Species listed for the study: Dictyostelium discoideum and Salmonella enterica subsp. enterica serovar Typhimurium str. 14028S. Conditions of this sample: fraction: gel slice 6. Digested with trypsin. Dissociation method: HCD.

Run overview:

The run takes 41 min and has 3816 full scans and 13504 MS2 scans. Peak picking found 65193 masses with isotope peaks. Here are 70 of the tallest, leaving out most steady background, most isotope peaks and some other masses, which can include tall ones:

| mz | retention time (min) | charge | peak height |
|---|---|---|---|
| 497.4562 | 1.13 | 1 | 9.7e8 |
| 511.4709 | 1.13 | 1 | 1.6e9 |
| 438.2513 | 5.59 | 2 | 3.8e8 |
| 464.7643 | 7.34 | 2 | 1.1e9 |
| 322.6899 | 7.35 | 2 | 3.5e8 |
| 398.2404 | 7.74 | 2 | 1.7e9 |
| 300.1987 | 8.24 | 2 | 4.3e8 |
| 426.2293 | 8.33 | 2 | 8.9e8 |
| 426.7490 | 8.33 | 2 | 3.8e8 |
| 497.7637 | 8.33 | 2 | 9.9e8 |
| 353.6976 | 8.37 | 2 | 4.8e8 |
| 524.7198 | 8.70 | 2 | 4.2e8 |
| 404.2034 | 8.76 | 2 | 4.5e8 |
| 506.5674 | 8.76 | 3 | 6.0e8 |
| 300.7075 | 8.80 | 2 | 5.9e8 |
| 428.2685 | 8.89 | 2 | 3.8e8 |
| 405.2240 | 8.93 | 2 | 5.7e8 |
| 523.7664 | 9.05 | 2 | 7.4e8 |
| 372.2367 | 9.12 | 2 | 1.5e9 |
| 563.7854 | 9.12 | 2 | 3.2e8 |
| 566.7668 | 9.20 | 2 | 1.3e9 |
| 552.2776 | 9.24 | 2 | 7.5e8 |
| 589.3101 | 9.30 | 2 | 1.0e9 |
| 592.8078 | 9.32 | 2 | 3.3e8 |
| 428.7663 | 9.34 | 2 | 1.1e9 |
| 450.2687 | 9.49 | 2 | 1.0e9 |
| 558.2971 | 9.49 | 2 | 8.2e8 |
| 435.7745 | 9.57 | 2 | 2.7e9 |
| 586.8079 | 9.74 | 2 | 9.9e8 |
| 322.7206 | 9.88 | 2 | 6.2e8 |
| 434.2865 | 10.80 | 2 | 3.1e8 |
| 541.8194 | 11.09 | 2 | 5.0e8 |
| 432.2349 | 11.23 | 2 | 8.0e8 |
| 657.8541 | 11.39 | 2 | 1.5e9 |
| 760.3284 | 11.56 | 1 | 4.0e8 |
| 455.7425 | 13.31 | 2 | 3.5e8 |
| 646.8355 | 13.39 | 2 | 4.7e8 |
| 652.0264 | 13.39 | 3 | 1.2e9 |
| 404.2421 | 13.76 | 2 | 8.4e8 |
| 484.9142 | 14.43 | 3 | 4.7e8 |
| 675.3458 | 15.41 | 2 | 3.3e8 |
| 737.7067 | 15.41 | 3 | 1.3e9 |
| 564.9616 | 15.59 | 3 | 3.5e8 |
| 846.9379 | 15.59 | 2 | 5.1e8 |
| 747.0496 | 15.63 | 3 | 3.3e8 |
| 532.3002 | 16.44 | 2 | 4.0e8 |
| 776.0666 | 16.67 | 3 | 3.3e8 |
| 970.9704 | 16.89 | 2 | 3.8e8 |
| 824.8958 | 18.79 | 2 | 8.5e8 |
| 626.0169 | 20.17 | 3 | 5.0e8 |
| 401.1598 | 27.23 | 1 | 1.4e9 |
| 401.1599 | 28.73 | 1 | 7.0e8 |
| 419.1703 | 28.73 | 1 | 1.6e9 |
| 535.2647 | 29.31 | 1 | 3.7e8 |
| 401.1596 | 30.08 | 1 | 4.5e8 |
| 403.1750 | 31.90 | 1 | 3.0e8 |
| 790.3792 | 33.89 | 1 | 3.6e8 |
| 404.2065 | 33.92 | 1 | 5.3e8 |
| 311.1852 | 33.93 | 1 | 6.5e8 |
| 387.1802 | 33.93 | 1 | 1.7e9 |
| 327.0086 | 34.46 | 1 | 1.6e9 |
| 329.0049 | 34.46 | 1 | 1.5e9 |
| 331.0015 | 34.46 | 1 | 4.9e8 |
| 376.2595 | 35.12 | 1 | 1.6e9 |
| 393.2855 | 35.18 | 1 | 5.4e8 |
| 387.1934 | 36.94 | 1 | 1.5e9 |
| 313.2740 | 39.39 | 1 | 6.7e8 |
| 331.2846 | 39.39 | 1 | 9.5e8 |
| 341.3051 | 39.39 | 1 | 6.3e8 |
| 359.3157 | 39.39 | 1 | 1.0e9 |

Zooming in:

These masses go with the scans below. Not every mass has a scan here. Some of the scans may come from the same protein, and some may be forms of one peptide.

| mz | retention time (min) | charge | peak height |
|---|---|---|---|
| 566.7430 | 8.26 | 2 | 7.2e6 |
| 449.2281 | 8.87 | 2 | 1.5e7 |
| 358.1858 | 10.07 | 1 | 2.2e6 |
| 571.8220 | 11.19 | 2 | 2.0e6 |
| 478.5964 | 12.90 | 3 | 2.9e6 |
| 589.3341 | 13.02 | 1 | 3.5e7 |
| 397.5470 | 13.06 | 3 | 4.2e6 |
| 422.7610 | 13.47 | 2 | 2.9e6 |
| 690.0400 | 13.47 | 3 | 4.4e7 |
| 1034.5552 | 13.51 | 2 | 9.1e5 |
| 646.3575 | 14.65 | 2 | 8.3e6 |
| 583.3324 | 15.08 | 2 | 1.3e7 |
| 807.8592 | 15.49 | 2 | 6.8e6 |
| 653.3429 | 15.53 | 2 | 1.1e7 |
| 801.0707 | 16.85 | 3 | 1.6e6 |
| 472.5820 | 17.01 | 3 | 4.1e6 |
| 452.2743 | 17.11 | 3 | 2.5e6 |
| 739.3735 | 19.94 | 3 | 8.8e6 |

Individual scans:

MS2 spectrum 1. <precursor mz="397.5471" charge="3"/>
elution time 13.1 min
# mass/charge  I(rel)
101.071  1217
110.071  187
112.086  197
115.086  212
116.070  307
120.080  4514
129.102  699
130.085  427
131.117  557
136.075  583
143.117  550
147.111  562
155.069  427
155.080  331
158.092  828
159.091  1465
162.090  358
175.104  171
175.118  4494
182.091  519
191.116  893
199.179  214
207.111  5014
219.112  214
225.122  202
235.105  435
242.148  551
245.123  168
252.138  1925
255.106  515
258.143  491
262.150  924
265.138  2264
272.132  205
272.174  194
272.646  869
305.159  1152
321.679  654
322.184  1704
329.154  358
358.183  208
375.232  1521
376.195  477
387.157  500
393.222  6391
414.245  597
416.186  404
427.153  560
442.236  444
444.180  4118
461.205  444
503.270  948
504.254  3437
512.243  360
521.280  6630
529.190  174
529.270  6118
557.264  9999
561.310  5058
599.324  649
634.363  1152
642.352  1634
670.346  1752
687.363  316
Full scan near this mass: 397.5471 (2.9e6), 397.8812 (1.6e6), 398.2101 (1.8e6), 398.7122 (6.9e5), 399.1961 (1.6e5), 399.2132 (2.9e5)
Best match: DRDGILQAFR
Conf.: confident
Ions assigned: immonium Q at 101.071; immonium R-NH3 at 112.086; immonium F at 120.080; y1-NH3 at 158.092; y1 at 175.118; int AF-CO at 191.116; int AF at 219.112; int LQ at 242.148; b2-NH3 at 255.106; b2 at 272.132; y2-NH3 at 305.159; y2 at 322.184; int RDG at 329.154; y3-NH3 at 376.195; b3 at 387.157; y3 at 393.222; a4 at 416.186; b4-NH3 at 427.153; int RDGI at 442.236; b4 at 444.180; y4-H2O at 503.270; y4-NH3 at 504.254; y4 at 521.280; a5 at 529.270; b5 at 557.264; y5 at 634.363; a6 at 642.352; b6 at 670.346

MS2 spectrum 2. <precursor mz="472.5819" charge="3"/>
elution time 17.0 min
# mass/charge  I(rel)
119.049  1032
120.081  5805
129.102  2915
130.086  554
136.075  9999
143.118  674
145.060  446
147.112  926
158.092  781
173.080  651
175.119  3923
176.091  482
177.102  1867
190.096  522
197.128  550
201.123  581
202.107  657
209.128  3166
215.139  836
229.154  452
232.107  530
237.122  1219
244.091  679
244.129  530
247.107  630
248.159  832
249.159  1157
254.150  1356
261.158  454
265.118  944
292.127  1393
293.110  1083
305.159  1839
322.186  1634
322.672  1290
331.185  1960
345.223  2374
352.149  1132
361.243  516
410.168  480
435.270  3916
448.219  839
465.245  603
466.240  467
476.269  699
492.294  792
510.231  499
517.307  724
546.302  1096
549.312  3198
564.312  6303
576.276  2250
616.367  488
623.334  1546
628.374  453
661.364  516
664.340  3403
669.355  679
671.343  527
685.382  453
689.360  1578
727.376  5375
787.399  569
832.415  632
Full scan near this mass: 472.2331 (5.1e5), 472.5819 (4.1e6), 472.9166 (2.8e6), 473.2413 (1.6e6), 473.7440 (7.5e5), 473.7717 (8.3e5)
Best match: GFKDQIYEIFR
Conf.: confident
Ions assigned: immonium F at 120.081; immonium Y at 136.075; y1-NH3 at 158.092; y1 at 175.119; a2 at 177.102; int DQ at 244.091; int KD at 244.129; int IF at 261.158; y2-NH3 at 305.159; y2 at 322.186; y3 at 435.270; b4 at 448.219; y4-H2O at 546.302; y4 at 564.312; b5 at 576.276; a6 at 661.364; b6-H2O at 671.343; b6 at 689.360; y5 at 727.376

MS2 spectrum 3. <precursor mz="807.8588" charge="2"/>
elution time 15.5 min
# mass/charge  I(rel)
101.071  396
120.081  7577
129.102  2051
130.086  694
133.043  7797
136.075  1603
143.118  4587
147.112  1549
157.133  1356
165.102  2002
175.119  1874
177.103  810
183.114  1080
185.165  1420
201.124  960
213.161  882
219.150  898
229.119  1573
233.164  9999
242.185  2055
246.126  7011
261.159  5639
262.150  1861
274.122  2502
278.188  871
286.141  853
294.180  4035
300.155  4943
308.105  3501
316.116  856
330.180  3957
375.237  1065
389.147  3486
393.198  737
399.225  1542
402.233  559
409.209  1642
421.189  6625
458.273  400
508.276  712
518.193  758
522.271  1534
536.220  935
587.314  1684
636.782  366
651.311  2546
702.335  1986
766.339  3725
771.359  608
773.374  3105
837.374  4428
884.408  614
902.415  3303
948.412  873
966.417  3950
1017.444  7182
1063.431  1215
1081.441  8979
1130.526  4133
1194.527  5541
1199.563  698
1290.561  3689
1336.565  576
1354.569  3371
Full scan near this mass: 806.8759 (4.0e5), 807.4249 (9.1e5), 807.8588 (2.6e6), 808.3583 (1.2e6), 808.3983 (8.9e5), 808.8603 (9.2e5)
Best match: IFC[Carbamidomethyl]LDEADEM[Oxidation]LSR
Conf.: confident
Ions assigned: immonium F at 120.081; immonium C(cam) at 133.043; y1 at 175.119; int LS-H2O at 183.114; int LS at 201.124; int LD at 229.119; a2 at 233.164; int C[Carbamidomethyl]L-CO at 246.126; b2 at 261.159; y2 at 262.150; int C[Carbamidomethyl]L at 274.122; int FC[Carbamidomethyl] at 308.105; int DEA at 316.116; y3 at 375.237; int C[Carbamidomethyl]LD at 389.147; a3 at 393.198; b3 at 421.189; y4-CH4SO at 458.273; int C[Carbamidomethyl]LDE at 518.193; y4 at 522.271; y5-CH4SO at 587.314; y5 at 651.311; y6-CH4SO at 702.335; y6 at 766.339; y7-CH4SO at 773.374; y7 at 837.374; y8-CH4SO at 902.415; y8-H2O at 948.412; y8 at 966.417; y9-CH4SO at 1017.444; y9-H2O at 1063.431; y9 at 1081.441; y10-CH4SO at 1130.526; y10 at 1194.527; y11-CH4SO at 1290.561; y11 at 1354.569

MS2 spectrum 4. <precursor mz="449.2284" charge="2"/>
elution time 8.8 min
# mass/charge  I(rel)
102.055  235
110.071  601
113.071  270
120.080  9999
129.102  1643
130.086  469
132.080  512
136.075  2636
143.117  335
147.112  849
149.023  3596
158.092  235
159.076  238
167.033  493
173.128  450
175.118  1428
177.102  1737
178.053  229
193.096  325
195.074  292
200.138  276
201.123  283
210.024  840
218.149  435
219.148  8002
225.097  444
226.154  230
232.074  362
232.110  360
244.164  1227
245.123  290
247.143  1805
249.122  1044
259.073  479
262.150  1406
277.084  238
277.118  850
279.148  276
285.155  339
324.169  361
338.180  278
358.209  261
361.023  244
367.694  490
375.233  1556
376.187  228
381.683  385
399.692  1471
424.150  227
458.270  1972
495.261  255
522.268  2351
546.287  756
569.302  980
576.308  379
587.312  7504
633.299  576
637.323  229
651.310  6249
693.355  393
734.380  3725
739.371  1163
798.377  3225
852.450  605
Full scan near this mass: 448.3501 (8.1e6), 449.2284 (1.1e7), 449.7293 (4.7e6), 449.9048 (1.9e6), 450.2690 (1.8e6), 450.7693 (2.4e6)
Best match: VFEM[Oxidation]LSR
Conf.: confident
Ions assigned: immonium E at 102.055; immonium F at 120.080; y1-NH3 at 158.092; int LS-CO at 173.128; y1 at 175.118; int LS at 201.123; a2 at 219.148; y2-NH3 at 245.123; b2 at 247.143; int FE-CO at 249.122; int EM[Oxidation]-H2O at 259.073; y2 at 262.150; int EM[Oxidation] at 277.084; int FE at 277.118; y3-NH3 at 358.209; y6-CH4SO 2+ at 367.694; y3 at 375.233; b3 at 376.187; y6 2+ at 399.692; int FEM[Oxidation] at 424.150; y4-CH4SO at 458.270; y4 at 522.268; y5-CH4SO at 587.312; y5-H2O at 633.299; y5 at 651.310; y6-CH4SO at 734.380; y6 at 798.377

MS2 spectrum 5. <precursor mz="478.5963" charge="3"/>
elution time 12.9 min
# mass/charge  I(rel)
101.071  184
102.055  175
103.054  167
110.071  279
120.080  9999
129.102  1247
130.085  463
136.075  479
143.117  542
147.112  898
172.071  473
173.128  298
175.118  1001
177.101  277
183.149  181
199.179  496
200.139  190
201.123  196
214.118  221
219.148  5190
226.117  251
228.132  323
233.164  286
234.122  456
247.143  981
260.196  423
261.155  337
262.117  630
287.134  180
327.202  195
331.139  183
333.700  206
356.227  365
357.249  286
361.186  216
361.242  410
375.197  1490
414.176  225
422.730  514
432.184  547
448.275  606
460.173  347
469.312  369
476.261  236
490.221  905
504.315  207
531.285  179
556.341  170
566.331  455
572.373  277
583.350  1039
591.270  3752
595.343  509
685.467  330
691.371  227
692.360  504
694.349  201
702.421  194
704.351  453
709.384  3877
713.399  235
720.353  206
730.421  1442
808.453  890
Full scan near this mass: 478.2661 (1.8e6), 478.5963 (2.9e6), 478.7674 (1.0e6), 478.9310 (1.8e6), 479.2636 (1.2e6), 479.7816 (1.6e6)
Best match: KGVAINFITDAER
Conf.: confident
Ions assigned: immonium E at 102.055; immonium F at 120.080; y1 at 175.118; int IN-CO at 200.139; int IN at 228.132; int NF-CO at 234.122; int NF at 262.117; y2-NH3 at 287.134; b4 at 356.227; y3 at 375.197; b5 at 469.312; y4 at 490.221; b6-NH3 at 566.331; b6 at 583.350; y5 at 591.270; a7 at 702.421; y6 at 704.351; b7-NH3 at 713.399; b7 at 730.421

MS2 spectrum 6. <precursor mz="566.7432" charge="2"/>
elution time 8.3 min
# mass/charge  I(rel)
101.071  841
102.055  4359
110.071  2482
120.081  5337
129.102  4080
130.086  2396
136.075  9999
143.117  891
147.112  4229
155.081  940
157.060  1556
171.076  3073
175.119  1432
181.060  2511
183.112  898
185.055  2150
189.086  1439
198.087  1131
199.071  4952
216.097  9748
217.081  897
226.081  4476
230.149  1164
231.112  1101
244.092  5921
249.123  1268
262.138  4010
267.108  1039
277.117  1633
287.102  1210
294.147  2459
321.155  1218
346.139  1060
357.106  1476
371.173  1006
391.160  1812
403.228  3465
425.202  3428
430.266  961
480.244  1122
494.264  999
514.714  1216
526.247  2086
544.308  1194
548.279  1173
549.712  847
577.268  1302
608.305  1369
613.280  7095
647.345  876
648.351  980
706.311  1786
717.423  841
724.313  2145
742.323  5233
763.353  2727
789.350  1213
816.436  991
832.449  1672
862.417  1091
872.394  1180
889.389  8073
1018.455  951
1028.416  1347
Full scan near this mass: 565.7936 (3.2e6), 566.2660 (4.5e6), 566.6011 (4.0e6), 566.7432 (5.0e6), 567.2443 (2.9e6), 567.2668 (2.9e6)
Best match: NEFESTYDK
Conf.: confident
Ions assigned: immonium E at 102.055; immonium F at 120.081; y1-H2O at 129.102; y1-NH3 at 130.086; immonium Y at 136.075; y1 at 147.112; int ST-H2O at 171.076; int ST at 189.086; int ES-H2O at 199.071; a2 at 216.097; int ES at 217.081; b2-H2O at 226.081; b2 at 244.092; int EF-CO at 249.123; y2 at 262.138; int EF at 277.117; b3 at 391.160; y3 at 425.202; y4 at 526.247; y5 at 613.280; y6-H2O at 724.313; y6 at 742.323; y7 at 889.389

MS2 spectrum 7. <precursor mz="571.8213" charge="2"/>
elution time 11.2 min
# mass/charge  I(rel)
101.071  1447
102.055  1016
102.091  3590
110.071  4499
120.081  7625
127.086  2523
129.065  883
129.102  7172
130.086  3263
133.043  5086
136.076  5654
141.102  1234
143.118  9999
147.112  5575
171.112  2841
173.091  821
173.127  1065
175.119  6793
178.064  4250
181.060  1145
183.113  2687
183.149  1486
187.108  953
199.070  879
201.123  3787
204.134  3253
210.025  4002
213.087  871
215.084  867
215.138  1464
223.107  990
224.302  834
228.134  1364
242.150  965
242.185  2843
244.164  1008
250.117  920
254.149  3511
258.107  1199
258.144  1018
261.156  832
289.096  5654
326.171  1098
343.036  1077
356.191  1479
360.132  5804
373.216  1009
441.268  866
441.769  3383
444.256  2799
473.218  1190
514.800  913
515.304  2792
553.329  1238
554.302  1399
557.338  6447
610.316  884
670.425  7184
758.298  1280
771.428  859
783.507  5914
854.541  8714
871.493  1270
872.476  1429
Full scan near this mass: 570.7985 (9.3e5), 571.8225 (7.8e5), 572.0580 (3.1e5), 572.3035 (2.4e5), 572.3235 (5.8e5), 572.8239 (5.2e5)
Best match: C[Carbamidomethyl]QALIIAPTR
Conf.: confident
Ions assigned: immonium Q at 101.071; a1 at 133.043; y1 at 175.119; b2 at 289.096; y3-NH3 at 356.191; b3 at 360.132; y3 at 373.216; y4 at 444.256; b4 at 473.218; y5 at 557.338; y6 at 670.425; y7 at 783.507; y8 at 854.541

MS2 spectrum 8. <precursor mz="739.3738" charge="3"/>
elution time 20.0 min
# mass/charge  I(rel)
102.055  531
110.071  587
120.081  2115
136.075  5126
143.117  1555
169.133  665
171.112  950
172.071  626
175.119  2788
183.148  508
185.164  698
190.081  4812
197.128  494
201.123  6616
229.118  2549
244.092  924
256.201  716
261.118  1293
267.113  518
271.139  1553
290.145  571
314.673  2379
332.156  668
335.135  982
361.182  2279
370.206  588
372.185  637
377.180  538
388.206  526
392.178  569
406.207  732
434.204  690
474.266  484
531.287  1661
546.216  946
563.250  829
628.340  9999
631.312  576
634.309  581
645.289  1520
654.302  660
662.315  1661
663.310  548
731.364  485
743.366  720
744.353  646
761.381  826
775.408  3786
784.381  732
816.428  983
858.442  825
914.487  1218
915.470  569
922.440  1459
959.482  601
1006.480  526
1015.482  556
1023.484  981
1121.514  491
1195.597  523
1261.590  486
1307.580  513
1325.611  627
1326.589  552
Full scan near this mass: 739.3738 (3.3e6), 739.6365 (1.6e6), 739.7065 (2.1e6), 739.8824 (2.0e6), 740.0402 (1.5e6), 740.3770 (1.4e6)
Best match: YLFGN[Deamidated]VILSGGSTMFPGIADR
Conf.: fairly confident
Ions assigned: immonium F at 120.081; immonium Y at 136.075; y1 at 175.119; y2 at 290.145; y6 2+ at 314.673; y3 at 361.182; y7 2+ at 388.206; b3-H2O at 406.207; y4 at 474.266; y5 at 531.287; y6 at 628.340; y15 2+ at 761.381; y7 at 775.408

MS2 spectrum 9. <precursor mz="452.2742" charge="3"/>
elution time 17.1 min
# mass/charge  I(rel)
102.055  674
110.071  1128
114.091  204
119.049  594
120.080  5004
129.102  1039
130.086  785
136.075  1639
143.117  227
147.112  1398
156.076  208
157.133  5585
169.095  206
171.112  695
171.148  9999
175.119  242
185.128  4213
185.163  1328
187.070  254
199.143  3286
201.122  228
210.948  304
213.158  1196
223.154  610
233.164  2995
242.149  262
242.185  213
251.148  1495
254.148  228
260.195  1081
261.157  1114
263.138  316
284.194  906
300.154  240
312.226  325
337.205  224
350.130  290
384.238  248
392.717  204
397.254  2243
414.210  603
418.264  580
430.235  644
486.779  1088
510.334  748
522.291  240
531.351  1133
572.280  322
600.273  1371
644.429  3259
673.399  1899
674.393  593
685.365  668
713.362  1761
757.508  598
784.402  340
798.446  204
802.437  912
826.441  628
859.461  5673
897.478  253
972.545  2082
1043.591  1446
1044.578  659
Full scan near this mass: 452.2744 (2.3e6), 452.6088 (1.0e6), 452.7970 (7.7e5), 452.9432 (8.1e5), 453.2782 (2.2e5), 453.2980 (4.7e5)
Best match: VVLALGEYLHIK
Conf.: confident
Ions assigned: immonium E at 102.055; immonium H at 110.071; y1-H2O at 129.102; y1-NH3 at 130.086; immonium Y at 136.075; int LG-CO at 143.117; y1 at 147.112; int LA-CO at 157.133; int LG at 171.112; a2 at 171.148; int LA at 185.128; int VL-CO at 185.163; int GE at 187.070; b2 at 199.143; int VL at 213.158; int LH-CO at 223.154; int ALG at 242.149; y2-H2O at 242.185; int LH at 251.148; y2 at 260.195; int VLA at 284.194; int LGE at 300.154; b3 at 312.226; y5 2+ at 337.205; int GEY at 350.130; y6-H2O 2+ at 392.717; y3 at 397.254; int YLH at 414.210; y7 2+ at 430.235; y8 2+ at 486.779; y4 at 510.334; y9 2+ at 522.291; y5 at 673.399; y6 at 802.437; y7 at 859.461; y8 at 972.545; y9 at 1043.591

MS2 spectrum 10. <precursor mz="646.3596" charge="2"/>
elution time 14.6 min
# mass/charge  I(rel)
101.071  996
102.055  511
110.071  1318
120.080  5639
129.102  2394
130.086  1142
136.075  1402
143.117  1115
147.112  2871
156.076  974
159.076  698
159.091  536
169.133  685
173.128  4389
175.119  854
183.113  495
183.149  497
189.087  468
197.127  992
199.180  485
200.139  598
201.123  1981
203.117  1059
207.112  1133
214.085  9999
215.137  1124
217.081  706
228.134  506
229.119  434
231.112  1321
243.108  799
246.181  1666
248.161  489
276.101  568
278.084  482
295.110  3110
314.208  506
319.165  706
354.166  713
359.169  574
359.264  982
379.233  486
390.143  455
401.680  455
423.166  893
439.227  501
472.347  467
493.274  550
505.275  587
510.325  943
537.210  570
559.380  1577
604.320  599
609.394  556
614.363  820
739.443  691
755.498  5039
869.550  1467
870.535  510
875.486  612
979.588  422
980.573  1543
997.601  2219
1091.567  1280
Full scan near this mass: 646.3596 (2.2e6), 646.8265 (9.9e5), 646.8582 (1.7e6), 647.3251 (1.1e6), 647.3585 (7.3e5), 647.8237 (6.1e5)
Best match: FM[Oxidation]QNPVSILVK
Conf.: confident
Ions assigned: immonium Q at 101.071; immonium F at 120.080; y1-H2O at 129.102; y1-NH3 at 130.086; y1 at 147.112; b2-CH4SO at 231.112; y2 at 246.181; b2 at 295.110; int SIL at 314.208; b3-CH4SO at 359.169; y3 at 359.264; int M[Oxidation]QN at 390.143; b3 at 423.166; int QNPV at 439.227; y4 at 472.347; int PVSIL at 510.325; b4 at 537.210; y5 at 559.380; int PVSILV at 609.394; y7 at 755.498; y8 at 869.550; y9-H2O at 979.588; y9-NH3 at 980.573; y9 at 997.601

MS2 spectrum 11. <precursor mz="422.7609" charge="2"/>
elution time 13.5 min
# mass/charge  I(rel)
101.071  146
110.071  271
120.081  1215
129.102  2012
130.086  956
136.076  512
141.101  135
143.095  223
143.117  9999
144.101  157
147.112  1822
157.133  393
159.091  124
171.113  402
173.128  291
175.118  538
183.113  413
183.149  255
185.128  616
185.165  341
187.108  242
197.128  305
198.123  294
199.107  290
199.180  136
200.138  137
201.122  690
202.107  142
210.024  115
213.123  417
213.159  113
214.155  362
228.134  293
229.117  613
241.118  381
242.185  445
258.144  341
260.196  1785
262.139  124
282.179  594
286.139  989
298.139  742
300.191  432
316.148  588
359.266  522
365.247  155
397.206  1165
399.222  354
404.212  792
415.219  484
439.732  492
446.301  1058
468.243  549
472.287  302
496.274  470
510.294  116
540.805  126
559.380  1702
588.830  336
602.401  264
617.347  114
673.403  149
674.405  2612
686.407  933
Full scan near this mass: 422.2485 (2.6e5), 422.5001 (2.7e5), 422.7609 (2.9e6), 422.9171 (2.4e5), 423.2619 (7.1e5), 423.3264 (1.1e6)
Best match: [Carbamidomethyl]-IDISVLK
Conf.: fairly confident
Ions assigned: y1-H2O at 129.102; y1-NH3 at 130.086; a1 at 143.117; y1 at 147.112; b1 at 171.113; int IS-CO at 173.128; int IS-H2O at 183.113; int VL-CO at 185.165; int SV at 187.108; int IS at 201.122; int VL at 213.159; int DI at 229.117; y2-H2O at 242.185; a2 at 258.144; y2 at 260.196; int ISV-H2O at 282.179; b2 at 286.139; int DIS-H2O at 298.139; int ISV at 300.191; int DIS at 316.148; y3 at 359.266; b3 at 399.222; int DISV at 415.219; y4 at 446.301; b4-H2O at 468.243; y5 at 559.380; y6 at 674.405

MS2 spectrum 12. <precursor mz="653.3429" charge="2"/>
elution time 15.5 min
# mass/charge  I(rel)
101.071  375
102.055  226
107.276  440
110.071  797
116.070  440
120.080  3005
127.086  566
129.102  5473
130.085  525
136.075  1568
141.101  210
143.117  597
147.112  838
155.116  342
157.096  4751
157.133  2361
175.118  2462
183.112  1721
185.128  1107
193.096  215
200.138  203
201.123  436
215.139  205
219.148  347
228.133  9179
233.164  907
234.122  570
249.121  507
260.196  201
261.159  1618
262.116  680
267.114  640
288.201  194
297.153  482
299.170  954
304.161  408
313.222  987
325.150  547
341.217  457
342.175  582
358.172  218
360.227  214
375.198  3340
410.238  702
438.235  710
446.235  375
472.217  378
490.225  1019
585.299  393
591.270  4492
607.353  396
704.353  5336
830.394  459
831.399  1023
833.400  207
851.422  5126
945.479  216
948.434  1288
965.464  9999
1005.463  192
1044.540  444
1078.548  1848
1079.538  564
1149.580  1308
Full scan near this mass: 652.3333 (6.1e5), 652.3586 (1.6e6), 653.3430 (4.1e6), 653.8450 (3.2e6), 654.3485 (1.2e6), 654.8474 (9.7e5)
Compared with scan 5, the neutral mass is about 128.10 Da lighter. The peaks in common include that scan's y1, y3, y4, y5 and y6. Shifted by that mass: scan 5's b4 to 228.133 (b3 here), b5 to 341.217 (b4 here).
Best match: GVAINFITDAER
Conf.: confident
Ions assigned: immonium E at 102.055; immonium F at 120.080; a2 at 129.102; b2 at 157.096; int AI-CO at 157.133; y1 at 175.118; int AI at 185.128; a3 at 200.138; int IT at 215.139; b3 at 228.133; int FI-CO at 233.164; int NF-CO at 234.122; int FI at 261.159; int NF at 262.116; int AIN at 299.170; y2 at 304.161; a4 at 313.222; b4 at 341.217; y3-NH3 at 358.172; y3 at 375.198; b5-NH3 at 438.235; int AINF at 446.235; y4-H2O at 472.217; y4 at 490.225; b6-NH3 at 585.299; y5 at 591.270; y6 at 704.353; y7 at 851.422; y8-NH3 at 948.434; y8 at 965.464; y9 at 1078.548; y10 at 1149.580

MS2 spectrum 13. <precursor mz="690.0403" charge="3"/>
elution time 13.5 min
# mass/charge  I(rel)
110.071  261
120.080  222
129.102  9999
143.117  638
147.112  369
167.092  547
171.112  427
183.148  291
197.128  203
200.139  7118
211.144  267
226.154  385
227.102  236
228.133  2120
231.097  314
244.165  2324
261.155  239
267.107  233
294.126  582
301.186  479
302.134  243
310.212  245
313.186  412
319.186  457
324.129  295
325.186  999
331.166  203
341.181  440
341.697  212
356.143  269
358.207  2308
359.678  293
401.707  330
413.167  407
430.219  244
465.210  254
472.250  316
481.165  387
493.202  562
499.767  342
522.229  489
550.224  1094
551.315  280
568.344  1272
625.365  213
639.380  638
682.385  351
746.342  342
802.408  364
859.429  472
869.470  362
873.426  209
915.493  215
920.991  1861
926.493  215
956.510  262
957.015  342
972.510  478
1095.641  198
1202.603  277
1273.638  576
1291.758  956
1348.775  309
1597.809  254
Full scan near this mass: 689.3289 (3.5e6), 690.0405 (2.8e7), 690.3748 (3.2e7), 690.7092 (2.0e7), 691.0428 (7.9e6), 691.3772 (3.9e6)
Best match: GVAPEEHPVLLTEQPLNPK
Conf.: confident
Ions assigned: immonium H at 110.071; a2 at 129.102; int VA-CO at 143.117; y1 at 147.112; int VA at 171.112; int PL-CO at 183.148; int PV at 197.128; a3 at 200.139; int PL at 211.144; y2-H2O at 226.154; int PE at 227.102; b3 at 228.133; int TE at 231.097; y2 at 244.165; int EH at 267.107; int PVL at 310.212; b4 at 325.186; y3-NH3 at 341.181; int PEE at 356.143; y3 at 358.207; int PEEH at 493.202; y5-NH3 at 551.315; y5 at 568.344; y16 2+ at 920.991; y8 at 926.493; y17 2+ at 956.510; y17 2+ isotope at 957.015; y12 at 1348.775; b15 at 1597.809

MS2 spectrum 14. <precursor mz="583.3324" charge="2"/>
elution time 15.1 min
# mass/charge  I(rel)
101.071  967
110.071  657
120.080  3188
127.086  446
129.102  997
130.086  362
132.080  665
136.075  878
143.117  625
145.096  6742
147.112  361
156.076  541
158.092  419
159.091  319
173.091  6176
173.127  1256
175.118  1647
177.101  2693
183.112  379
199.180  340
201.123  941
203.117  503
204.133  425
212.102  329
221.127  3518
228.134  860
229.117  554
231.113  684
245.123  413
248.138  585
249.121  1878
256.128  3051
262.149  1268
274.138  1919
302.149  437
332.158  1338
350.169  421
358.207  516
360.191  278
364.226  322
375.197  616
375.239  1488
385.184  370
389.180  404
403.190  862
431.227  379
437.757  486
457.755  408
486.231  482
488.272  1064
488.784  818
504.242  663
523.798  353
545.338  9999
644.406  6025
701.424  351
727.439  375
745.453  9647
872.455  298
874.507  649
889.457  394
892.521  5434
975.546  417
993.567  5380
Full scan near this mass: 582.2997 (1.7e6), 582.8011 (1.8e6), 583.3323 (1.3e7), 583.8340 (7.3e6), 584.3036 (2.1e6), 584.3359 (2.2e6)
Best match: TATFTVGILSR
Conf.: confident
Ions assigned: immonium F at 120.080; a2 at 145.096; y1-NH3 at 158.092; b2 at 173.091; int TV-CO at 173.127; y1 at 175.118; int TV-H2O at 183.112; int TV at 201.123; int TF-CO at 221.127; int TF-H2O at 231.113; y2-NH3 at 245.123; int TF at 249.121; b3-H2O at 256.128; y2 at 262.149; b3 at 274.138; int TFT-H2O at 332.158; int TFT at 350.169; y3-NH3 at 358.207; y7-H2O 2+ at 364.226; y8-H2O 2+ at 437.757; b5-H2O at 504.242; y10-H2O 2+ at 523.798; y5 at 545.338; y6 at 644.406; y7-H2O at 727.439; y7 at 745.453; y8-H2O at 874.507; y8 at 892.521; y9 at 993.567

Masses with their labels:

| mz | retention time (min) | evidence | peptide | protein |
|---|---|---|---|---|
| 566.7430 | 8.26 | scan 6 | NEFESTYDK | ifdA |
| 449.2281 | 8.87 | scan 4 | VFEM[Oxidation]LSR | ifdA |
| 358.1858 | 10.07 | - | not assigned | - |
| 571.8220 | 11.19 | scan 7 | C[Carbamidomethyl]QALIIAPTR | ifdA |
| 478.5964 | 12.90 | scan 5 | KGVAINFITDAER | ifdA |
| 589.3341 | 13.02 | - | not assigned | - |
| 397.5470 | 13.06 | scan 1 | DRDGILQAFR | ifdA |
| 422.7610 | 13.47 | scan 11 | [Carbamidomethyl]-IDISVLK | ifdA |
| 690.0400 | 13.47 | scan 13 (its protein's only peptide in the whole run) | GVAPEEHPVLLTEQPLNPK | act18 (rests on one peptide) |
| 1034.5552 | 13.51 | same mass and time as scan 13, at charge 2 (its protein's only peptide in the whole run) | GVAPEEHPVLLTEQPLNPK | act18 (rests on one peptide) |
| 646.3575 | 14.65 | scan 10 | FM[Oxidation]QNPVSILVK | ifdA |
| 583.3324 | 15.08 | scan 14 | TATFTVGILSR | ifdA |
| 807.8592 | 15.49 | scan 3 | IFC[Carbamidomethyl]LDEADEM[Oxidation]LSR | ifdA |
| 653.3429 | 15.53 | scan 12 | GVAINFITDAER | ifdA |
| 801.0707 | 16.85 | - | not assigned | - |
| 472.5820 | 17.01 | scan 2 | GFKDQIYEIFR | ifdA |
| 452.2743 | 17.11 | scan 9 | VVLALGEYLHIK | ifdA |
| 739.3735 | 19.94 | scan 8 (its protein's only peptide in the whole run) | YLFGN[Deamidated]VILSGGSTMFPGIADR | act18 (rests on one peptide) |

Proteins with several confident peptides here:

- Scans 1, 2, 3, 4, 5, 6, 7, 9, 10, 11, 12 and 14: 12 peptides of RNA helicase (ifdA, P90529). These scans cover residues 13-21, 75-102, 111-122, 153-159, 169-192, 218-228, 299-308 and 358-370 of its 395 residues.
- Scans 8 and 13: 2 peptides of Actin-18 (act18, P07828). These scans cover residues 96-114 and 293-313 of its 380 residues.